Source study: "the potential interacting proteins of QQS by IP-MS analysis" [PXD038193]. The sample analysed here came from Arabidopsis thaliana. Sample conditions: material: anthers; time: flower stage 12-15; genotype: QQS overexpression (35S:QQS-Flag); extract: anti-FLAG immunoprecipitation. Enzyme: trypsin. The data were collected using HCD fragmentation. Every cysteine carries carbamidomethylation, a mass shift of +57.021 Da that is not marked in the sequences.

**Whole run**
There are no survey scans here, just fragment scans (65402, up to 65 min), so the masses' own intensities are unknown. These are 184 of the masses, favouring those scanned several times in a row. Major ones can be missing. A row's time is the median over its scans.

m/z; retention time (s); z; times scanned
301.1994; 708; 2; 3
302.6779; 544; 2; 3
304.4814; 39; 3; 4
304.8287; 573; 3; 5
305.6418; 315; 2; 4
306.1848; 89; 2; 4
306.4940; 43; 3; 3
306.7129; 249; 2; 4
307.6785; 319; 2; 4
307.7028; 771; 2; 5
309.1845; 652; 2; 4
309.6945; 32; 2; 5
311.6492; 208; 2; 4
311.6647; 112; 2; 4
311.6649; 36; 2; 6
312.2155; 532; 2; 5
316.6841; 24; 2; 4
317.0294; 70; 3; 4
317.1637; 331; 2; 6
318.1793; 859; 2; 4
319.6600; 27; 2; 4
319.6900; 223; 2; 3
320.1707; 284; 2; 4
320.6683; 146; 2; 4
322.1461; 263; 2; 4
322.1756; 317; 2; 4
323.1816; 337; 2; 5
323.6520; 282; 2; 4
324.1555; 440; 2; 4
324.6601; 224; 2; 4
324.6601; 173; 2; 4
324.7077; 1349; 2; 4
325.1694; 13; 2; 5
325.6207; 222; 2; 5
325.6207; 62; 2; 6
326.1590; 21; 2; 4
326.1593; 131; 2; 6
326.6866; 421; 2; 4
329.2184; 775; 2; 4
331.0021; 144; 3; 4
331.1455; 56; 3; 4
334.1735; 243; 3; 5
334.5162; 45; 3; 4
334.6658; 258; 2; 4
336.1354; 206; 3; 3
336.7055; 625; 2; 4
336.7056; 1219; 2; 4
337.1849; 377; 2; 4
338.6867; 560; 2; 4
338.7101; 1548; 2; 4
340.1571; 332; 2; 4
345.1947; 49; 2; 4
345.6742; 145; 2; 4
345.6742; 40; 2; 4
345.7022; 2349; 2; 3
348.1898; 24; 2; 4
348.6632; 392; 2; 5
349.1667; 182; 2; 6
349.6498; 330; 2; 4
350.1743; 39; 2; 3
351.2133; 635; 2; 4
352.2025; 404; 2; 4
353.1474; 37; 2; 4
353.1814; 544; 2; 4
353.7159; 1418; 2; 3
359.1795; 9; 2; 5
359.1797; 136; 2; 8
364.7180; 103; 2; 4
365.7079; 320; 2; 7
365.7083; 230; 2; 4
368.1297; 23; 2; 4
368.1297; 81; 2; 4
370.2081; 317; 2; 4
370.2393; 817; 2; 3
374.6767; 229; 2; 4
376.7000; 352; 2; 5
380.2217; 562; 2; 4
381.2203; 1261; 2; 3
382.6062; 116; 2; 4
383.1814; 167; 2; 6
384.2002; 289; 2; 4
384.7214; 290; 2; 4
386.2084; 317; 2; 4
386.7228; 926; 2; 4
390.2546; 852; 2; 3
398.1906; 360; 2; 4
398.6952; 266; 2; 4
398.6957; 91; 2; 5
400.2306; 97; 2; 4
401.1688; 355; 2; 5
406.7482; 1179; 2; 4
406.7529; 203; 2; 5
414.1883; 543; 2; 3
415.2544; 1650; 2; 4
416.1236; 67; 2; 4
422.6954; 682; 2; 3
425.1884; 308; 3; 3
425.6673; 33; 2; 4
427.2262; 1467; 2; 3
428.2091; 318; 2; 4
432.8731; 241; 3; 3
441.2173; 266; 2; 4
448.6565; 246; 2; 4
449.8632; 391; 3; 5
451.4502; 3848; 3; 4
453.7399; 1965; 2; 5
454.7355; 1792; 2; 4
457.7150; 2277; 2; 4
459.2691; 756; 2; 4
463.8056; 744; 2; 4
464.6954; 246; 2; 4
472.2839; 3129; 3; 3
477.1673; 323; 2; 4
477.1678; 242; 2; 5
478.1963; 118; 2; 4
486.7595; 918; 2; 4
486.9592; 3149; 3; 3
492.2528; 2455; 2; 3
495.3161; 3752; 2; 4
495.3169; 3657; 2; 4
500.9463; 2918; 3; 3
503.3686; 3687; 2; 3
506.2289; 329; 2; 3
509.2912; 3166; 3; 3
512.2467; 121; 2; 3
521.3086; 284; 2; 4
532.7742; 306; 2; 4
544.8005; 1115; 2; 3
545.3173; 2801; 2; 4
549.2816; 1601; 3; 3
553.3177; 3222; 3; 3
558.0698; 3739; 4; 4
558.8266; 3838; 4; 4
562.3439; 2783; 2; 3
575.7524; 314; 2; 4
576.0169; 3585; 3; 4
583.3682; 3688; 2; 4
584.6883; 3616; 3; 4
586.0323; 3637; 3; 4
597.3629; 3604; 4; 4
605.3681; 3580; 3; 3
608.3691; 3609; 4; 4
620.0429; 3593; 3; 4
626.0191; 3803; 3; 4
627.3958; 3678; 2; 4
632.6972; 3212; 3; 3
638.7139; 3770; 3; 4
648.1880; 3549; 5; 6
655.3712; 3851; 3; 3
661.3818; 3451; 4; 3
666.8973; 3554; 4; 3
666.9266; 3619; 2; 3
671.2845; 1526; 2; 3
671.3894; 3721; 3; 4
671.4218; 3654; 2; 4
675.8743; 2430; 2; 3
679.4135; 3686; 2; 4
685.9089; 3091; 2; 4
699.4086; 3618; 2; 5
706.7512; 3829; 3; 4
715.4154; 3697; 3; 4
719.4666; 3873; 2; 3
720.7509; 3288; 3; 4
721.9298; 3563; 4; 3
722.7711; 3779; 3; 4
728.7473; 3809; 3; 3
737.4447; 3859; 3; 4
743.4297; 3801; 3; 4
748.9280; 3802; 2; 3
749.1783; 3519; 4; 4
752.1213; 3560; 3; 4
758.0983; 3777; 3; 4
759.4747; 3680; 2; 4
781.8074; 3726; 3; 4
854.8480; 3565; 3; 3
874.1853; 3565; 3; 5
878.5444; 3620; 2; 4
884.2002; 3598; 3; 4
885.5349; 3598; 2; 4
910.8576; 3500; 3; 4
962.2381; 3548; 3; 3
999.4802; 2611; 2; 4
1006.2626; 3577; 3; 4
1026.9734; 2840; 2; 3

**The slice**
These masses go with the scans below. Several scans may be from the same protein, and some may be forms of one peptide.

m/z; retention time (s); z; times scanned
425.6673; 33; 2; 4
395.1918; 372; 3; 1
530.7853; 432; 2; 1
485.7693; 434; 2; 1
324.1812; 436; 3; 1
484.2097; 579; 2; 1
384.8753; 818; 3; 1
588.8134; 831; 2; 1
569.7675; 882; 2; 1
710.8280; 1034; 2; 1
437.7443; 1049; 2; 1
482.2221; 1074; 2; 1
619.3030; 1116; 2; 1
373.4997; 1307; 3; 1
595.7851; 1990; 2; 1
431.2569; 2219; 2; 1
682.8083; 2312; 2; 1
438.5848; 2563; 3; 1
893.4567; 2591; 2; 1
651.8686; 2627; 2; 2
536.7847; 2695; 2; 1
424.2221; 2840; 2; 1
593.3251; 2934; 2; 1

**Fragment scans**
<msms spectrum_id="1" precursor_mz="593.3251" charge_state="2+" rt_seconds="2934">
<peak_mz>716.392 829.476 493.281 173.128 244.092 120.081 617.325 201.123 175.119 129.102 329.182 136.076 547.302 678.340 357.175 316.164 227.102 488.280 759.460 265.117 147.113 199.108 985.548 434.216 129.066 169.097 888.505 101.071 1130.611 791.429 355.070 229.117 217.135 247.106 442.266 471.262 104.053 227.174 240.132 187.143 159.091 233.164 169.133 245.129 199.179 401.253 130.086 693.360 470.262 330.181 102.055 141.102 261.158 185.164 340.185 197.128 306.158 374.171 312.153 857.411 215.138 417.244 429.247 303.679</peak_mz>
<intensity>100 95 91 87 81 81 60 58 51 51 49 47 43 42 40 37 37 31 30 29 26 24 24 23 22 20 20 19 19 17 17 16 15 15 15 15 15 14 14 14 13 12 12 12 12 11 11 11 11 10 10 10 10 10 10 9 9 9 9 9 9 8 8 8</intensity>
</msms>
Peak labels: y1 = 175.119, y3 = 417.244, y4 = 488.280, y5 = 617.325, y6 = 716.392, y7 = 829.476, b2 = 129.066, b3 = 244.092, b4 = 357.175, b5 = 470.262, a2 = 101.071, a4 = 329.182, a5 = 442.266, immonium E = 102.055
Top hit: GADILVEALER 0.99
Source protein: Acetolactate synthase, chloroplastic (ALS, P17597)
Probably mixed in: EYVEKPELLMLQMR (3+), giving y2 = 306.158, y3 = 434.216, y4 = 547.302, y5 = 678.340, y6 = 791.429, y9 = 1130.611

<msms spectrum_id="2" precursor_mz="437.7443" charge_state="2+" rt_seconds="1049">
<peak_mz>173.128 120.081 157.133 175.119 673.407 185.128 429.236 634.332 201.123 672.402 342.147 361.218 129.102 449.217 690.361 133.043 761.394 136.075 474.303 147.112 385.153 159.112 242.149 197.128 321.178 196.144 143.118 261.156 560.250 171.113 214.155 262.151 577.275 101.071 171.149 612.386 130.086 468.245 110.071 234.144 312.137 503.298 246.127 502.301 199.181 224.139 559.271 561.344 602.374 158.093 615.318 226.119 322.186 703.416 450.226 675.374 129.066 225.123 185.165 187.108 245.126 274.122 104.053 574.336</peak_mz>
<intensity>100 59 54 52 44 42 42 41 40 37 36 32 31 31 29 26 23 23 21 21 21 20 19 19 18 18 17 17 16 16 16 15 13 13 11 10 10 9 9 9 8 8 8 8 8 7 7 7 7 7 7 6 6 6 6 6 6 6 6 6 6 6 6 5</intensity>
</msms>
Peak labels: y1 = 147.112, y2 = 261.156, y4 = 449.217, y5 = 577.275, y6 = 690.361, y7 = 761.394, b2 = 185.128, y1-18 = 129.102, y1-17 = 130.086, y5-17 = 560.250, a2 = 157.133, immonium Q = 101.071, immonium M = 104.053
Top hit: LALQGMNK 0.99
Source protein: Acetolactate synthase, chloroplastic (ALS, P17597)

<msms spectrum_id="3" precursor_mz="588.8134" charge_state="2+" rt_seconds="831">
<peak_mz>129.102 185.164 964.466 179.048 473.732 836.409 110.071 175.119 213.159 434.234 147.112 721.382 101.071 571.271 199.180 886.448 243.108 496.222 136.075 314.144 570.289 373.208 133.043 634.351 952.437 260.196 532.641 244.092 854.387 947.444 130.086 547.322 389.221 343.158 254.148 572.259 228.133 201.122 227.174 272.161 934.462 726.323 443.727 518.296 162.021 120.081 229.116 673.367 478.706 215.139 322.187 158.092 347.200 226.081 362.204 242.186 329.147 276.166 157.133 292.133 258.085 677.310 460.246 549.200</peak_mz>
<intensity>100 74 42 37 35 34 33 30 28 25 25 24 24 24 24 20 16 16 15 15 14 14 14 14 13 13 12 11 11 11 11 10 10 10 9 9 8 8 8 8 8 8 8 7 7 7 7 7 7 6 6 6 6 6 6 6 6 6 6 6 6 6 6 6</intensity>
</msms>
Peak labels: y1 = 175.119, y2 = 276.166, y3 = 347.200, y4 = 434.234, y5 = 547.322, y6 = 634.351, y7 = 721.382, y8 = 836.409, y9 = 964.466, b2 = 213.159, y1-17 = 158.092, y9-17 = 947.444, y9-18^2+ = 473.732, a2 = 185.164, int. LSA-18 = 254.148, int. LSA = 272.161, int. VQD = 343.158, int. LSAT = 373.208, immonium Q = 101.071
Top hit: LVQDSSLSATR 0.99
Source protein: Phosphatidate cytidylyltransferase, mitochondrial (At3g47630, A0A654FIA1)

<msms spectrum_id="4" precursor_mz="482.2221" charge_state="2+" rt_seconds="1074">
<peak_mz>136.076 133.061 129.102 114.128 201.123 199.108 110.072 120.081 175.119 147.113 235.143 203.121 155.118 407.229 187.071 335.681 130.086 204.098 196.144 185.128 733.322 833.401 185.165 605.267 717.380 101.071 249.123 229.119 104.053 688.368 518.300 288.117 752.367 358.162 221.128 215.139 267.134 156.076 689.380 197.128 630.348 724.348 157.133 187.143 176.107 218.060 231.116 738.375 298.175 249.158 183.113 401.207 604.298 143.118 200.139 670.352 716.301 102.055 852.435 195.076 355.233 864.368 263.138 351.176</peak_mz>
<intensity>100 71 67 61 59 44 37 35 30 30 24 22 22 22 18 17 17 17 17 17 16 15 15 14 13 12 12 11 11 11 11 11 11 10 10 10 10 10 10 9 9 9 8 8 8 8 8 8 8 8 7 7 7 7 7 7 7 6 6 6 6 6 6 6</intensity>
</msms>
Peak labels: y1 = 175.119, y4 = 605.267, y5 = 733.322, y6 = 864.368, b2 = 231.116, y5-17 = 716.301, y5-18^2+ = 358.162, a2 = 203.121, immonium Q = 101.071, immonium E = 102.055, immonium M = 104.053
Top hit: VMQWEDR 0.70
Source protein: Acetolactate synthase, chloroplastic (ALS, P17597), if the peptide is right

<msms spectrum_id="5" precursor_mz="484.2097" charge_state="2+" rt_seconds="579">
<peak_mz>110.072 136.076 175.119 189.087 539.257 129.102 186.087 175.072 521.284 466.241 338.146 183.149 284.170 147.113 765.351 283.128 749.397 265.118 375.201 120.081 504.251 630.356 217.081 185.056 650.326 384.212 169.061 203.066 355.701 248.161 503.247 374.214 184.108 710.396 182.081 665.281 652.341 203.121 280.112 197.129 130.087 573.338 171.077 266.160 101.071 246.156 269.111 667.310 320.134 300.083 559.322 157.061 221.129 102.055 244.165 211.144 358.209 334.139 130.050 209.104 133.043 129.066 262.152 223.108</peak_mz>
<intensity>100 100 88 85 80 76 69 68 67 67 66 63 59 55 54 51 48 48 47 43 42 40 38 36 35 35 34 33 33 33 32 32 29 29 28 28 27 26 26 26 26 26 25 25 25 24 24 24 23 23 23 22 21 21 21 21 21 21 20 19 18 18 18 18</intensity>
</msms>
Peak labels: y1 = 175.119, y2 = 246.156, y3 = 374.214, y4 = 521.284, y5 = 650.326, y6 = 765.351, b2 = 203.066, b2-18 = 185.056, b3-18 = 300.083, a2 = 175.072, immonium Q = 101.071, immonium E = 102.055, immonium F = 120.081
Top hit: DSDEFQAR 0.99
Source protein: Alanine--glyoxylate aminotransferase 2 homolog 2, mitochondrial (AGT3, Q94AL9)

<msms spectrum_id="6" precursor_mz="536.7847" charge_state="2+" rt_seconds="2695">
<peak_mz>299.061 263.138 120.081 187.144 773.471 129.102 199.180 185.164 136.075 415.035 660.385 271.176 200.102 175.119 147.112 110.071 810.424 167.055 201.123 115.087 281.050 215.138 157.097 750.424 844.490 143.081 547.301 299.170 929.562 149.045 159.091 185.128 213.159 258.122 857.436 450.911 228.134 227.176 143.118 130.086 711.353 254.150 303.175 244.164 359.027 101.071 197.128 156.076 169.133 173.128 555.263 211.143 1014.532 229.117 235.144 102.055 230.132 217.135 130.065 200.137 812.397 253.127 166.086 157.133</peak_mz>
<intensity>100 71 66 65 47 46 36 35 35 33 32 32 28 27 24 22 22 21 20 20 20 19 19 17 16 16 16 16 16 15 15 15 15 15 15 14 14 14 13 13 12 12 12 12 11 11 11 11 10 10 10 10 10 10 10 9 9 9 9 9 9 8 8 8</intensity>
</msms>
Peak labels: y1 = 166.086, y2 = 263.138, b2 = 157.097, b8 = 810.424, a2 = 129.102, immonium H = 110.071, immonium F = 120.081
Top hit: VGVGVHFNPF 0.25; else TIGLDDVDPK 0.05
Source protein: Phosphatidate cytidylyltransferase, mitochondrial (At3g47630, A0A654FIA1), if the peptide is right

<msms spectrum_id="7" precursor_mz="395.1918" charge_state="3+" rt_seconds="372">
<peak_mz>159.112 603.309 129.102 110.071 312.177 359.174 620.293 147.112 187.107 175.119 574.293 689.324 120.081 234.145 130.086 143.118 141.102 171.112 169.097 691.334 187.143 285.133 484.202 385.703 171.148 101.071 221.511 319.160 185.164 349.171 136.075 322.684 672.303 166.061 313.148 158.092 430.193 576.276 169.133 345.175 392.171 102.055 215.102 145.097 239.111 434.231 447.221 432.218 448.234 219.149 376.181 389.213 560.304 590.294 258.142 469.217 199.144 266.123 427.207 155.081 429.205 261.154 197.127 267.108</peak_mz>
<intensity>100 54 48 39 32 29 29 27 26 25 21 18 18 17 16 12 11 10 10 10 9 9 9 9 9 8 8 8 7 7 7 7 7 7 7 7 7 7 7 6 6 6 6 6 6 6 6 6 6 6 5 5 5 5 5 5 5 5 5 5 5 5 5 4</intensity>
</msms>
Peak labels: y1 = 175.119, y2 = 312.177, y3 = 427.207, y6 = 672.303, y8^2+ = 469.217, y8^3+ = 313.148, y1-17 = 158.092, y7-17^2+ = 392.171, a2 = 219.149, immonium Q = 101.071, immonium H = 110.071, immonium F = 120.081
Top hit: VFHQGSTDHR 0.80
Source protein: Gamma-glutamylcyclotransferase 2-3 (GGCT2;3, Q84QC1), if the peptide is right

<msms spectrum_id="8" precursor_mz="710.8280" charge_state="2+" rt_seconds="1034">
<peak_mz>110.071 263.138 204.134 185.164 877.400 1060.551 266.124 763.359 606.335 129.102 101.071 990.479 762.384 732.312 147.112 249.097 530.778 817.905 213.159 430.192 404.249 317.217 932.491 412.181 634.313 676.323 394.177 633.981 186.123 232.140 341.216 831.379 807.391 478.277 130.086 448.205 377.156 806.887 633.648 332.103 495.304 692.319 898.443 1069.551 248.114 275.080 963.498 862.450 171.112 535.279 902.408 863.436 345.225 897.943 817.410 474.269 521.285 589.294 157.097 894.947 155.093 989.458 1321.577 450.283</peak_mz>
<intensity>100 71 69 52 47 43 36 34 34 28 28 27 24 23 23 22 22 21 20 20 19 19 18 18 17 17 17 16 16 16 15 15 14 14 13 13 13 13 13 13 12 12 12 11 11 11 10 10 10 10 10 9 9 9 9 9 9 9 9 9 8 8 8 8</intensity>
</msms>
Peak labels: y2 = 232.140, y3 = 345.225, y4 = 474.269, y5 = 589.294, y6 = 676.323, y7 = 763.359, y8 = 877.400, y9 = 990.479, y13 = 1321.577, b2 = 157.097, a2 = 129.102, a3 = 186.123
Top hit: VGGGCLNSSDELGR 0.99
Source protein: Acetolactate synthase, chloroplastic (ALS, P17597)

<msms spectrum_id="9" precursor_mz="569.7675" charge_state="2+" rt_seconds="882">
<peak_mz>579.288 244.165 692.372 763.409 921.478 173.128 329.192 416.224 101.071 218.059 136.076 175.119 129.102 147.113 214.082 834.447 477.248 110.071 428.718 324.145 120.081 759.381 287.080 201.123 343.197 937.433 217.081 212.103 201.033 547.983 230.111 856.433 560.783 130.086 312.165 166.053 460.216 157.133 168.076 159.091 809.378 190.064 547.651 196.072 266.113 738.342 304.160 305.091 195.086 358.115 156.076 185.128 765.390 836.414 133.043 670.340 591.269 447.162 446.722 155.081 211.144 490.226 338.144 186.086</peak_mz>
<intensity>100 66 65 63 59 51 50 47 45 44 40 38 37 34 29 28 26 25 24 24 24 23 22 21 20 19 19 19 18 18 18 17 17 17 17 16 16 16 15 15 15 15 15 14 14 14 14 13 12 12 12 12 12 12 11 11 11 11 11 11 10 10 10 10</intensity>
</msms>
Peak labels: y1 = 175.119, y3 = 329.192, y4 = 416.224, y5 = 579.288, y6 = 692.372, y7 = 763.409, y8 = 834.447, y9 = 921.478, b2 = 218.059, b3 = 305.091, b5 = 447.162, y3-17 = 312.165, b3-18 = 287.080, b4-18 = 358.115, a2 = 190.064, int. PG = 155.081, int. AI-28 = 157.133, int. AI = 185.128, int. SAA-18 = 212.103, int. SAA = 230.111, int. SAAI = 343.197, immonium C(cam) = 133.043, immonium Y = 136.076
Top hit: GCSAAIYSPGR 0.99
Source protein: Sucrose-phosphate synthase 4 (SPS4, F4JLK2)

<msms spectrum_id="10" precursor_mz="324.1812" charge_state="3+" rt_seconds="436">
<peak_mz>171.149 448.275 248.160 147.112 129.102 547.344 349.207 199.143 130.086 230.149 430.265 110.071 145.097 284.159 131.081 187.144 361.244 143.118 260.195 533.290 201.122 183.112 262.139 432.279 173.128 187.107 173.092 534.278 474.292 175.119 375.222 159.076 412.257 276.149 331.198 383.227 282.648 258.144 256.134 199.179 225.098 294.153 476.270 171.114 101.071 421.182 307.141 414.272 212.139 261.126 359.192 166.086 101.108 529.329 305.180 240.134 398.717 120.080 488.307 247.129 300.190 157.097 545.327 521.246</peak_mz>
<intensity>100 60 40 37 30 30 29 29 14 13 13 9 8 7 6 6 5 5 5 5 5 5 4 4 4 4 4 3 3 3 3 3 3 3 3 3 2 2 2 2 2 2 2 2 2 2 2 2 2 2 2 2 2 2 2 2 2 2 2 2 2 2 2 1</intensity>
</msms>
Peak labels: y1 = 147.112, y2 = 260.195, y3 = 361.244, y4 = 432.279, b2 = 157.097, b3 = 294.153, y1-17 = 130.086, y4-18 = 414.272, y8-18^2+ = 398.717, b3-18 = 276.149, b6-18 = 521.246, b6-18^2+ = 261.126, a2 = 129.102, immonium K = 101.108, immonium H = 110.071
Top hit: GVHSGTATLK 0.99
Source protein: Tryptophan synthase beta chain 1, chloroplastic (TSB1, P14671) (or a close relative)

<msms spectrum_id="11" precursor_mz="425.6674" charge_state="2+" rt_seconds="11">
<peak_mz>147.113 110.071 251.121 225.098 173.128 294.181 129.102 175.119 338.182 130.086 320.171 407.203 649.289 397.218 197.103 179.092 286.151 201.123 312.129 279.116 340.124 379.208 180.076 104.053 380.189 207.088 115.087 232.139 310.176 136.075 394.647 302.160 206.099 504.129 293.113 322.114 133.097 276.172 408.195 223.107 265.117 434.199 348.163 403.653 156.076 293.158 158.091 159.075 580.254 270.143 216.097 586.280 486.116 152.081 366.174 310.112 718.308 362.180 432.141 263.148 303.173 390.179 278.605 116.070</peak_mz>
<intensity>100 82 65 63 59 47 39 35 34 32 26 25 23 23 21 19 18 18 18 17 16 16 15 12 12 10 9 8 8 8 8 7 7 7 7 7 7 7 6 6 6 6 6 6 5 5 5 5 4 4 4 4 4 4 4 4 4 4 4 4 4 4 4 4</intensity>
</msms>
Peak labels: no assignments
Top hit: no reliable match

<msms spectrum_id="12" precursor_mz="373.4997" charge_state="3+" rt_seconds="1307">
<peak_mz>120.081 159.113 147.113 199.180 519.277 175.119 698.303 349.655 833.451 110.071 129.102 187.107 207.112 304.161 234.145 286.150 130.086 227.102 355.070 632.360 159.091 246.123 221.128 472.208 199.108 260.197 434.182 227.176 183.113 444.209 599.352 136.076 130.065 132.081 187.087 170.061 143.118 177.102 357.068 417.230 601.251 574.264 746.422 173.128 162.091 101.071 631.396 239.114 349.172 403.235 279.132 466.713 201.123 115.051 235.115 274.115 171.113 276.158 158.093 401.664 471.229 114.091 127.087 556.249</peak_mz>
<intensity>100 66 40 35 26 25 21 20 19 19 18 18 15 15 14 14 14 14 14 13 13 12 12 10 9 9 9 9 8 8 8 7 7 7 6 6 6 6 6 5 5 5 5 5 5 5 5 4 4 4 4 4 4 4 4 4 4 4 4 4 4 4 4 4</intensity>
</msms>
Peak labels: y1 = 175.119, y3 = 472.208, y4 = 601.251, y5 = 698.303, y5^2+ = 349.655, y1-17 = 158.093, y6-17^2+ = 434.182, a2 = 207.112, immonium H = 110.071, immonium F = 120.081, immonium W = 159.091
Top hit: FSWPEHCR 0.95
Source protein: Sucrose-phosphate synthase 4 (SPS4, F4JLK2) (or a close relative)

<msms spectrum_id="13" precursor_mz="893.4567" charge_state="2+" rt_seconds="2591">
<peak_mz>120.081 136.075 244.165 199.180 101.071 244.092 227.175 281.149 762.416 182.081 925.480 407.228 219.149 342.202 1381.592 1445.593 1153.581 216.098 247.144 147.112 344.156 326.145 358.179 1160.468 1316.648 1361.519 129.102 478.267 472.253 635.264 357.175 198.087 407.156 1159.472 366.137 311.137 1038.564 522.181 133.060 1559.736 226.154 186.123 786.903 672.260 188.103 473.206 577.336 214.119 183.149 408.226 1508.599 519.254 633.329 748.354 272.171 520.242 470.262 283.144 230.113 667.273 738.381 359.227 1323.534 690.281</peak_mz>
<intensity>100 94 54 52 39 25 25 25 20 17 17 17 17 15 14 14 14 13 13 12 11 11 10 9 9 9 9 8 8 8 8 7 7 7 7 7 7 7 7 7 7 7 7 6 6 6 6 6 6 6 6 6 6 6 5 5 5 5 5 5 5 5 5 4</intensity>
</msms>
Peak labels: y1 = 147.112, y2 = 244.165, y3 = 407.228, y4 = 478.267, y5 = 577.336, y7 = 762.416, y8 = 925.480, y9 = 1038.564, y10 = 1153.581, y11 = 1316.648, y13 = 1559.736, b2 = 227.175, b3 = 342.202, b4 = 470.262, b5 = 633.329, b6 = 748.354, y1-18 = 129.102, y2-18 = 226.154, a2 = 199.180, int. DQ-28 = 216.098, int. DQ = 244.092, int. IDQ = 357.175, int. DQY = 407.156, int. IDQY = 520.242, int. DQYD = 522.181, immonium Q = 101.071, immonium Y = 136.075
Top hit: LIDQYDLYGQVAYPK 0.99
Source protein: Sucrose-phosphate synthase 4 (SPS4, F4JLK2)

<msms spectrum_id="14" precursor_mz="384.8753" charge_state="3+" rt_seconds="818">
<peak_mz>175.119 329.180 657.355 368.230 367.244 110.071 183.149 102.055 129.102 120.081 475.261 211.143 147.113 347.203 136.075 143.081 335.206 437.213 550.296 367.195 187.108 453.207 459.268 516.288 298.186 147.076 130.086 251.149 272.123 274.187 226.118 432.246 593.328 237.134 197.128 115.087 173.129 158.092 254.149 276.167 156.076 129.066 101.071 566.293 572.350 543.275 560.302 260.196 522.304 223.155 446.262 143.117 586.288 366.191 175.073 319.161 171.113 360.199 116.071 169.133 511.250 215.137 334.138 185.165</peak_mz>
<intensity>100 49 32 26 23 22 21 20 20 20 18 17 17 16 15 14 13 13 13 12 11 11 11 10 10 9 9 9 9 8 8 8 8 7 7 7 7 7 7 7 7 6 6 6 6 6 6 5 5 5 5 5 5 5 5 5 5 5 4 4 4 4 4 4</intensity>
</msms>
Peak labels: y1 = 175.119, y2 = 274.187, y4 = 516.288, b2 = 237.134, b4 = 453.207, b5 = 566.293, y1-17 = 158.092, immonium Q = 101.071, immonium H = 110.071
Top hit: HVTDLANQVR 0.99
Source protein: Gamma-glutamylcyclotransferase 2-3 (GGCT2;3, Q84QC1)

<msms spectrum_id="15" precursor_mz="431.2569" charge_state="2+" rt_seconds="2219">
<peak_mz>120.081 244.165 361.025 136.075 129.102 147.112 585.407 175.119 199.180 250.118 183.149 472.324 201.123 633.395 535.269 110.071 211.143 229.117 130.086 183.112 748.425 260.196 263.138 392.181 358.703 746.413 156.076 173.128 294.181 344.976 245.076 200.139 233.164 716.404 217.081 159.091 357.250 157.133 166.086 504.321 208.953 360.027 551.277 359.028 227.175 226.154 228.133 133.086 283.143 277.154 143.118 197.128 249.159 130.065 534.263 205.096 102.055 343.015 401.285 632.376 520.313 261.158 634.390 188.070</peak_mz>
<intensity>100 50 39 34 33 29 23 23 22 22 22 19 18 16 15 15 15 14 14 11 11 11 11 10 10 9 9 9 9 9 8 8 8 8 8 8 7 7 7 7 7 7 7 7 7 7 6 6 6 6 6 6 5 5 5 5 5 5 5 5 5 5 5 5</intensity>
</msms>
Peak labels: y1 = 147.112, y2 = 244.165, y3 = 357.250, y4 = 520.313, y5 = 633.395, y6 = 748.425, b2 = 229.117, y1-18 = 129.102, y1-17 = 130.086, y2-18 = 226.154, a2 = 201.123, int. DLY = 392.181, immonium Y = 136.075
Top hit: LDLYLPK 0.99
Source protein: Probable isoprenylcysteine alpha-carbonyl methylesterase ICMEL1 (ICMEL1, Q8VYP9)

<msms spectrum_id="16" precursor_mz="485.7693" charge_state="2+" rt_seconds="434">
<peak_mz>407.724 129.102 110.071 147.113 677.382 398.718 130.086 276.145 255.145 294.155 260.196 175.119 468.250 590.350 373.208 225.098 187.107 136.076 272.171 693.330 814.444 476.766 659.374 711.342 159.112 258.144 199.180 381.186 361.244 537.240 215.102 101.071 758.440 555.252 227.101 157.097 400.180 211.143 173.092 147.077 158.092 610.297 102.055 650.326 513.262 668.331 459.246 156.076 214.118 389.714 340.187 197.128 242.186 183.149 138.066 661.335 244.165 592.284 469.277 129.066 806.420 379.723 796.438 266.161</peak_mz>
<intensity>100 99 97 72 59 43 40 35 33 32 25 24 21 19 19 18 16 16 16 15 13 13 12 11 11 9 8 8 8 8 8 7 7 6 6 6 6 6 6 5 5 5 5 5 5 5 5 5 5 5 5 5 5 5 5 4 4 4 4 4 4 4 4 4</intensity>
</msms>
Same neutral mass as scan 10, at another charge and at about the same time. Recurring here: that scan's b2, b3, y1, y2 and y3.
Peak labels: y1 = 147.113, y2 = 260.196, y3 = 361.244, y6 = 590.350, y7 = 677.382, y8 = 814.444, y8^2+ = 407.724, b2 = 157.097, b3 = 294.155, b4 = 381.186, b7 = 610.297, b8 = 711.342, y1-17 = 130.086, y2-18 = 242.186, y7-18 = 659.374, y8-18 = 796.438, y8-18^2+ = 398.718, b3-18 = 276.145, b7-18 = 592.284, b8-18 = 693.330, b9-18 = 806.420, a2 = 129.102, a3 = 266.161, precursor-18^2+ = 476.766, int. TA = 173.092, int. HS = 225.098, immonium H = 110.071
Top hit: GVHSGTATLK 0.99
Source protein: Tryptophan synthase beta chain 1, chloroplastic (TSB1, P14671) (or a close relative)

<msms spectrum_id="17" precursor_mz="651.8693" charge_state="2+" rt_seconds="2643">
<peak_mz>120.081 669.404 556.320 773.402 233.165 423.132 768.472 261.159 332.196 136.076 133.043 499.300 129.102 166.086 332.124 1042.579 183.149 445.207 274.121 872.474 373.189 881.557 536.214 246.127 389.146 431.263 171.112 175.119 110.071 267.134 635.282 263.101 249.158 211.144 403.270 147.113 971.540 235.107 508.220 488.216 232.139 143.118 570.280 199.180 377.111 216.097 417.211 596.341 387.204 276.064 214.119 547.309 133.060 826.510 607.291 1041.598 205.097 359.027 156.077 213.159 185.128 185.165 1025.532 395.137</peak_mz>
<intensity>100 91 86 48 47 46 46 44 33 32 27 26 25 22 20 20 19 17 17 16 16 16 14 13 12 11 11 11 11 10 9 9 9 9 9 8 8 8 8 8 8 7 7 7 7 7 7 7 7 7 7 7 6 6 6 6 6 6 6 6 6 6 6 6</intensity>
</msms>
Peak labels: y1 = 147.113, y5 = 547.309, y7 = 773.402, y7^2+ = 387.204, y8 = 872.474, y9 = 971.540, y10 = 1042.579, b2 = 261.159, b3 = 332.196, b4 = 431.263, y1-18 = 129.102, a2 = 233.165, a4 = 403.270, int. PETLE = 570.280, immonium F = 120.081
Top hit: FLAVVPETLEGK 0.99
Source protein: Uncharacterized protein (DL4070W, F4JKZ9)

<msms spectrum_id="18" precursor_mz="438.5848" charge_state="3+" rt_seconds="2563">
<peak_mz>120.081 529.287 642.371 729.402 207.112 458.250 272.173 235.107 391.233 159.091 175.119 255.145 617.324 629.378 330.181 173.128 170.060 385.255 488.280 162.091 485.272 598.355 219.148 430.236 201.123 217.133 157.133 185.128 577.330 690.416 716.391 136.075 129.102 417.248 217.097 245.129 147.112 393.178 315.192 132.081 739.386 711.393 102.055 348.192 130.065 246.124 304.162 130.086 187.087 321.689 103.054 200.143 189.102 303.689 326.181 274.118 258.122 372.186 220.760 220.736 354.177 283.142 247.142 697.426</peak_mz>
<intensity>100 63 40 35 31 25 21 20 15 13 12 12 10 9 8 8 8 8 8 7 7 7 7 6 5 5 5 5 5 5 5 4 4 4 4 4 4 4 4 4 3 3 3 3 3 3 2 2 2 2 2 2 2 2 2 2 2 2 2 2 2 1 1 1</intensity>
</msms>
Compared with scan 1, the neutral mass is about 128.10 Da heavier. Recurring here: that scan's y1, y3, y4, y5 and y6. Moved by the same mass: scan 1's b3 to 372.186 (b4 here), b4 to 485.272 (b5 here), b5 to 598.355 (b6 here).
Peak labels: y1 = 175.119, y2 = 304.162, y3 = 417.248, y4 = 488.280, y5 = 617.324, y6 = 716.391, b4 = 372.186, b5 = 485.272, b6 = 598.355, b7 = 697.426, b3-18^2+ = 120.081, b4-18 = 354.177, immonium E = 102.055
Top hit: KGADILVEALER 0.99
Source protein: Acetolactate synthase, chloroplastic (ALS, P17597)
Probably mixed in: FSIAWPR (2+), giving b2 = 235.107, y2 = 272.173, b3 = 348.192, y3 = 458.250, y4 = 529.287, y5 = 642.371, y6 = 729.402

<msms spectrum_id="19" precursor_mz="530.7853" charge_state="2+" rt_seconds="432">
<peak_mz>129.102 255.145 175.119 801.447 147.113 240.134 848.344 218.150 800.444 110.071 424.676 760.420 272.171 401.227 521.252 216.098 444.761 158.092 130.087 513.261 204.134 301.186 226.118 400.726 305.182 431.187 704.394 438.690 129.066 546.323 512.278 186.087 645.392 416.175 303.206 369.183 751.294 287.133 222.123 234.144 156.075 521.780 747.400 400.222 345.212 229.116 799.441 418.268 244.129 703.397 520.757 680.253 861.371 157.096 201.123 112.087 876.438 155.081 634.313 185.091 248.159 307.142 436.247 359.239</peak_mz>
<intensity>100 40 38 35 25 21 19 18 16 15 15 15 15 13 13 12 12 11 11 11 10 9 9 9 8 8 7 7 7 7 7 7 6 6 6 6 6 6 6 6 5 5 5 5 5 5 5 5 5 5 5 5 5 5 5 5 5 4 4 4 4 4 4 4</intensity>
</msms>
Peak labels: y1 = 147.113, y2 = 218.150, y4 = 418.268, y5 = 546.323, y6 = 645.392, y7 = 760.420, y8^2+ = 444.761, b4 = 416.175, y1-18 = 129.102, y1-17 = 130.087, y2-17 = 201.123, y8-17^2+ = 436.247, precursor-18^2+ = 521.780
Top hit: GDKDVQTVAK 0.99
Source protein: Tryptophan synthase beta chain 1, chloroplastic (TSB1, P14671)

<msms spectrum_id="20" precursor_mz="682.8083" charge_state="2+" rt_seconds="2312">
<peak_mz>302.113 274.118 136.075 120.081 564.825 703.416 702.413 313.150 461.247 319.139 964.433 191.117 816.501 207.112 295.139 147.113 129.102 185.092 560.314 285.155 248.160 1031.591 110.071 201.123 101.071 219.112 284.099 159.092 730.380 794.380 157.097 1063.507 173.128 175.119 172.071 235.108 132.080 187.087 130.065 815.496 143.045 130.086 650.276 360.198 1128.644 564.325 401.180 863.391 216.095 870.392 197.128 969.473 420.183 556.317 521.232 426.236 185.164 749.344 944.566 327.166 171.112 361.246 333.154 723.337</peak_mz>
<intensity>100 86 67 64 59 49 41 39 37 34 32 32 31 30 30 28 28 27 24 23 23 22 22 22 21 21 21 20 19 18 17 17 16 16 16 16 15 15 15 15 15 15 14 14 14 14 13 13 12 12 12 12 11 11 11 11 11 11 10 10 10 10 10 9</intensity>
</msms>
Peak labels: y2 = 319.139, y3 = 420.183, y4 = 521.232, y5 = 650.276, y6 = 749.344, y7 = 863.391, y8 = 964.433, y9 = 1063.507, b2 = 302.113, b3 = 401.180, b2-18 = 284.099, a2 = 274.118, immonium H = 110.071, immonium Y = 136.075, immonium W = 159.092
Top hit: DWVTNVETTHY 0.99
Source protein: Tryptophan synthase beta chain 1, chloroplastic (TSB1, P14671) (or a close relative)

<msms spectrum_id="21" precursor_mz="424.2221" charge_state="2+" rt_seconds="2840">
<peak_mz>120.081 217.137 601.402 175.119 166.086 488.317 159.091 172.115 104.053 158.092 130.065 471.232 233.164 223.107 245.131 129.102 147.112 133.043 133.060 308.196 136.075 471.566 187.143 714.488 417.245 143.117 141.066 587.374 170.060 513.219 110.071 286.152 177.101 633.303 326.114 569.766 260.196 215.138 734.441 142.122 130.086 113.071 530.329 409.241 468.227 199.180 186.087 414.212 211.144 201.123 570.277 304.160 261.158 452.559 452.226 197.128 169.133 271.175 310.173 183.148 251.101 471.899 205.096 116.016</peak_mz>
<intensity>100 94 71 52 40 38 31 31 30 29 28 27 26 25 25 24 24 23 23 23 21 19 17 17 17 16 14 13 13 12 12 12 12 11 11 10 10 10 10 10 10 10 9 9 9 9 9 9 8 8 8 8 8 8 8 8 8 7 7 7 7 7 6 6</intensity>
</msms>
Peak labels: y1 = 166.086, y2 = 326.114, y5 = 633.303, b2 = 215.138, b4 = 409.241, b2-18 = 197.128, a2 = 187.143, immonium F = 120.081, immonium C(cam) = 133.043
Top hit: ITPPLCF 0.55
Source protein: Alanine--glyoxylate aminotransferase 2 homolog 2, mitochondrial (AGT3, Q94AL9) (or a close relative), if the peptide is right

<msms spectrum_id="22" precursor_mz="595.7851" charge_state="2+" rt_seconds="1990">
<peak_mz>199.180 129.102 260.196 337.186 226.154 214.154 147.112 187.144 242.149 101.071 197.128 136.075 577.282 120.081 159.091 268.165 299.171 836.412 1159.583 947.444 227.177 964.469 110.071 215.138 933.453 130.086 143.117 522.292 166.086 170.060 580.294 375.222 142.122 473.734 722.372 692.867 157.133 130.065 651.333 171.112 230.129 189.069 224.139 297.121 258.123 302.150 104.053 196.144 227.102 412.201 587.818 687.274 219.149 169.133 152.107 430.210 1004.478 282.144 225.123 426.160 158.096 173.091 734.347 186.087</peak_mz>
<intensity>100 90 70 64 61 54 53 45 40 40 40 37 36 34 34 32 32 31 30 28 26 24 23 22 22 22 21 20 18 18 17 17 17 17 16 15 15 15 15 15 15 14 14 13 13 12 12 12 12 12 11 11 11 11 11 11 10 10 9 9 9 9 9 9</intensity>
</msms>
Peak labels: y1 = 147.112, y5 = 734.347, y8 = 1004.478, b2 = 258.123, y1-18 = 129.102, y1-17 = 130.086, a2 = 230.129, immonium Q = 101.071, immonium F = 120.081, immonium Y = 136.075, immonium W = 159.091
Top hit: WAAQFYNYK 0.65
Source protein: Acetolactate synthase, chloroplastic (ALS, P17597), if the peptide is right

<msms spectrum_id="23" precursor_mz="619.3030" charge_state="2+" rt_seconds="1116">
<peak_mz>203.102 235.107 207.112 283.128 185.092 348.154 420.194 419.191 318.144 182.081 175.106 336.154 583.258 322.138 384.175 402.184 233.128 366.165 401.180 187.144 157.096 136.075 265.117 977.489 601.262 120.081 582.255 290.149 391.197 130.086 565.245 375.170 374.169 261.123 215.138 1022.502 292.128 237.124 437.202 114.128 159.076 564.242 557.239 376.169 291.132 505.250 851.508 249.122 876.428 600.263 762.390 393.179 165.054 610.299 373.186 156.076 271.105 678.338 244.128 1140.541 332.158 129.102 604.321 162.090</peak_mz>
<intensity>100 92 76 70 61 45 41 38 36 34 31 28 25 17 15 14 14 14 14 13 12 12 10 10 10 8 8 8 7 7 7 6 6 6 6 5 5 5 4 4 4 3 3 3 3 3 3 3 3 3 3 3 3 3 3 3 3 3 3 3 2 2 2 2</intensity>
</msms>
Peak labels: y4 = 505.250, y5 = 604.321, y7 = 762.390, y8 = 876.428, y9 = 977.489, y10 = 1140.541, b2 = 261.123, y7-17^2+ = 373.186, a2 = 233.128, precursor-18^2+ = 610.299, immonium Y = 136.075
Top hit: PYTNSAVLCGR 0.60
Source protein: Uncharacterized protein (DL4070W, F4JKZ9), if the peptide is right

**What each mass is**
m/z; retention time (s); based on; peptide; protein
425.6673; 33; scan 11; unlabelled; -
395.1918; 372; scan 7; VFHQGSTDHR (uncertain); GGCT2;3, if the peptide is right
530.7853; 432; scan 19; GDKDVQTVAK; TSB1
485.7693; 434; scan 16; GVHSGTATLK; TSB1 (or a close relative)
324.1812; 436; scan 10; GVHSGTATLK; TSB1 (or a close relative)
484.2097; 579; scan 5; DSDEFQAR; AGT3
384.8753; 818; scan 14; HVTDLANQVR; GGCT2;3
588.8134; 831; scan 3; LVQDSSLSATR; Phosphatidate cytidylyltransferase, mitochondrial (A0A654FIA1)
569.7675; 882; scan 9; GCSAAIYSPGR; SPS4
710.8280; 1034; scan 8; VGGGCLNSSDELGR; ALS
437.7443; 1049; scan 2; LALQGMNK; ALS
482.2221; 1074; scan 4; VMQWEDR (uncertain); ALS, if the peptide is right
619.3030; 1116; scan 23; PYTNSAVLCGR (uncertain); Uncharacterized protein (F4JKZ9), if the peptide is right
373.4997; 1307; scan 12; FSWPEHCR; SPS4 (or a close relative)
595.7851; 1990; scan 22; WAAQFYNYK (uncertain); ALS, if the peptide is right
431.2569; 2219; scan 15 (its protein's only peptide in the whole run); LDLYLPK; ICMEL1 (rests on one peptide)
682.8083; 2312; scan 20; DWVTNVETTHY; TSB1 (or a close relative)
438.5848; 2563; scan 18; KGADILVEALER; ALS
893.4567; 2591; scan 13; LIDQYDLYGQVAYPK; SPS4
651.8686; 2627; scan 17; FLAVVPETLEGK; Uncharacterized protein (F4JKZ9)
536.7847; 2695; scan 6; VGVGVHFNPF (only a guess); Phosphatidate cytidylyltransferase, mitochondrial (A0A654FIA1), if the peptide is right
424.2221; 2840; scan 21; ITPPLCF (uncertain); AGT3 (or a close relative), if the peptide is right
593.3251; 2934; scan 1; GADILVEALER; ALS

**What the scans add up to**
- Scans 1, 2, 8 and 18: 4 peptides of Acetolactate synthase, chloroplastic (ALS, P17597). These scans cover residues 98-109, 306-319 and 417-424 of its 670 residues. Scans 4 and 22 may belong here too.
- Scans 9, 12 and 13: 3 peptides of Sucrose-phosphate synthase 4 (SPS4, F4JLK2). These scans cover residues 564-578, 679-686 and 761-771 of its 1050 residues. 1 of the peptides could also come from a close relative.
- Scans 10, 16, 19 and 20: 3 peptides of Tryptophan synthase beta chain 1, chloroplastic (TSB1, P14671). These scans cover residues 236-245, 254-264 and 457-466 of its 470 residues. 2 of the peptides could also come from a close relative.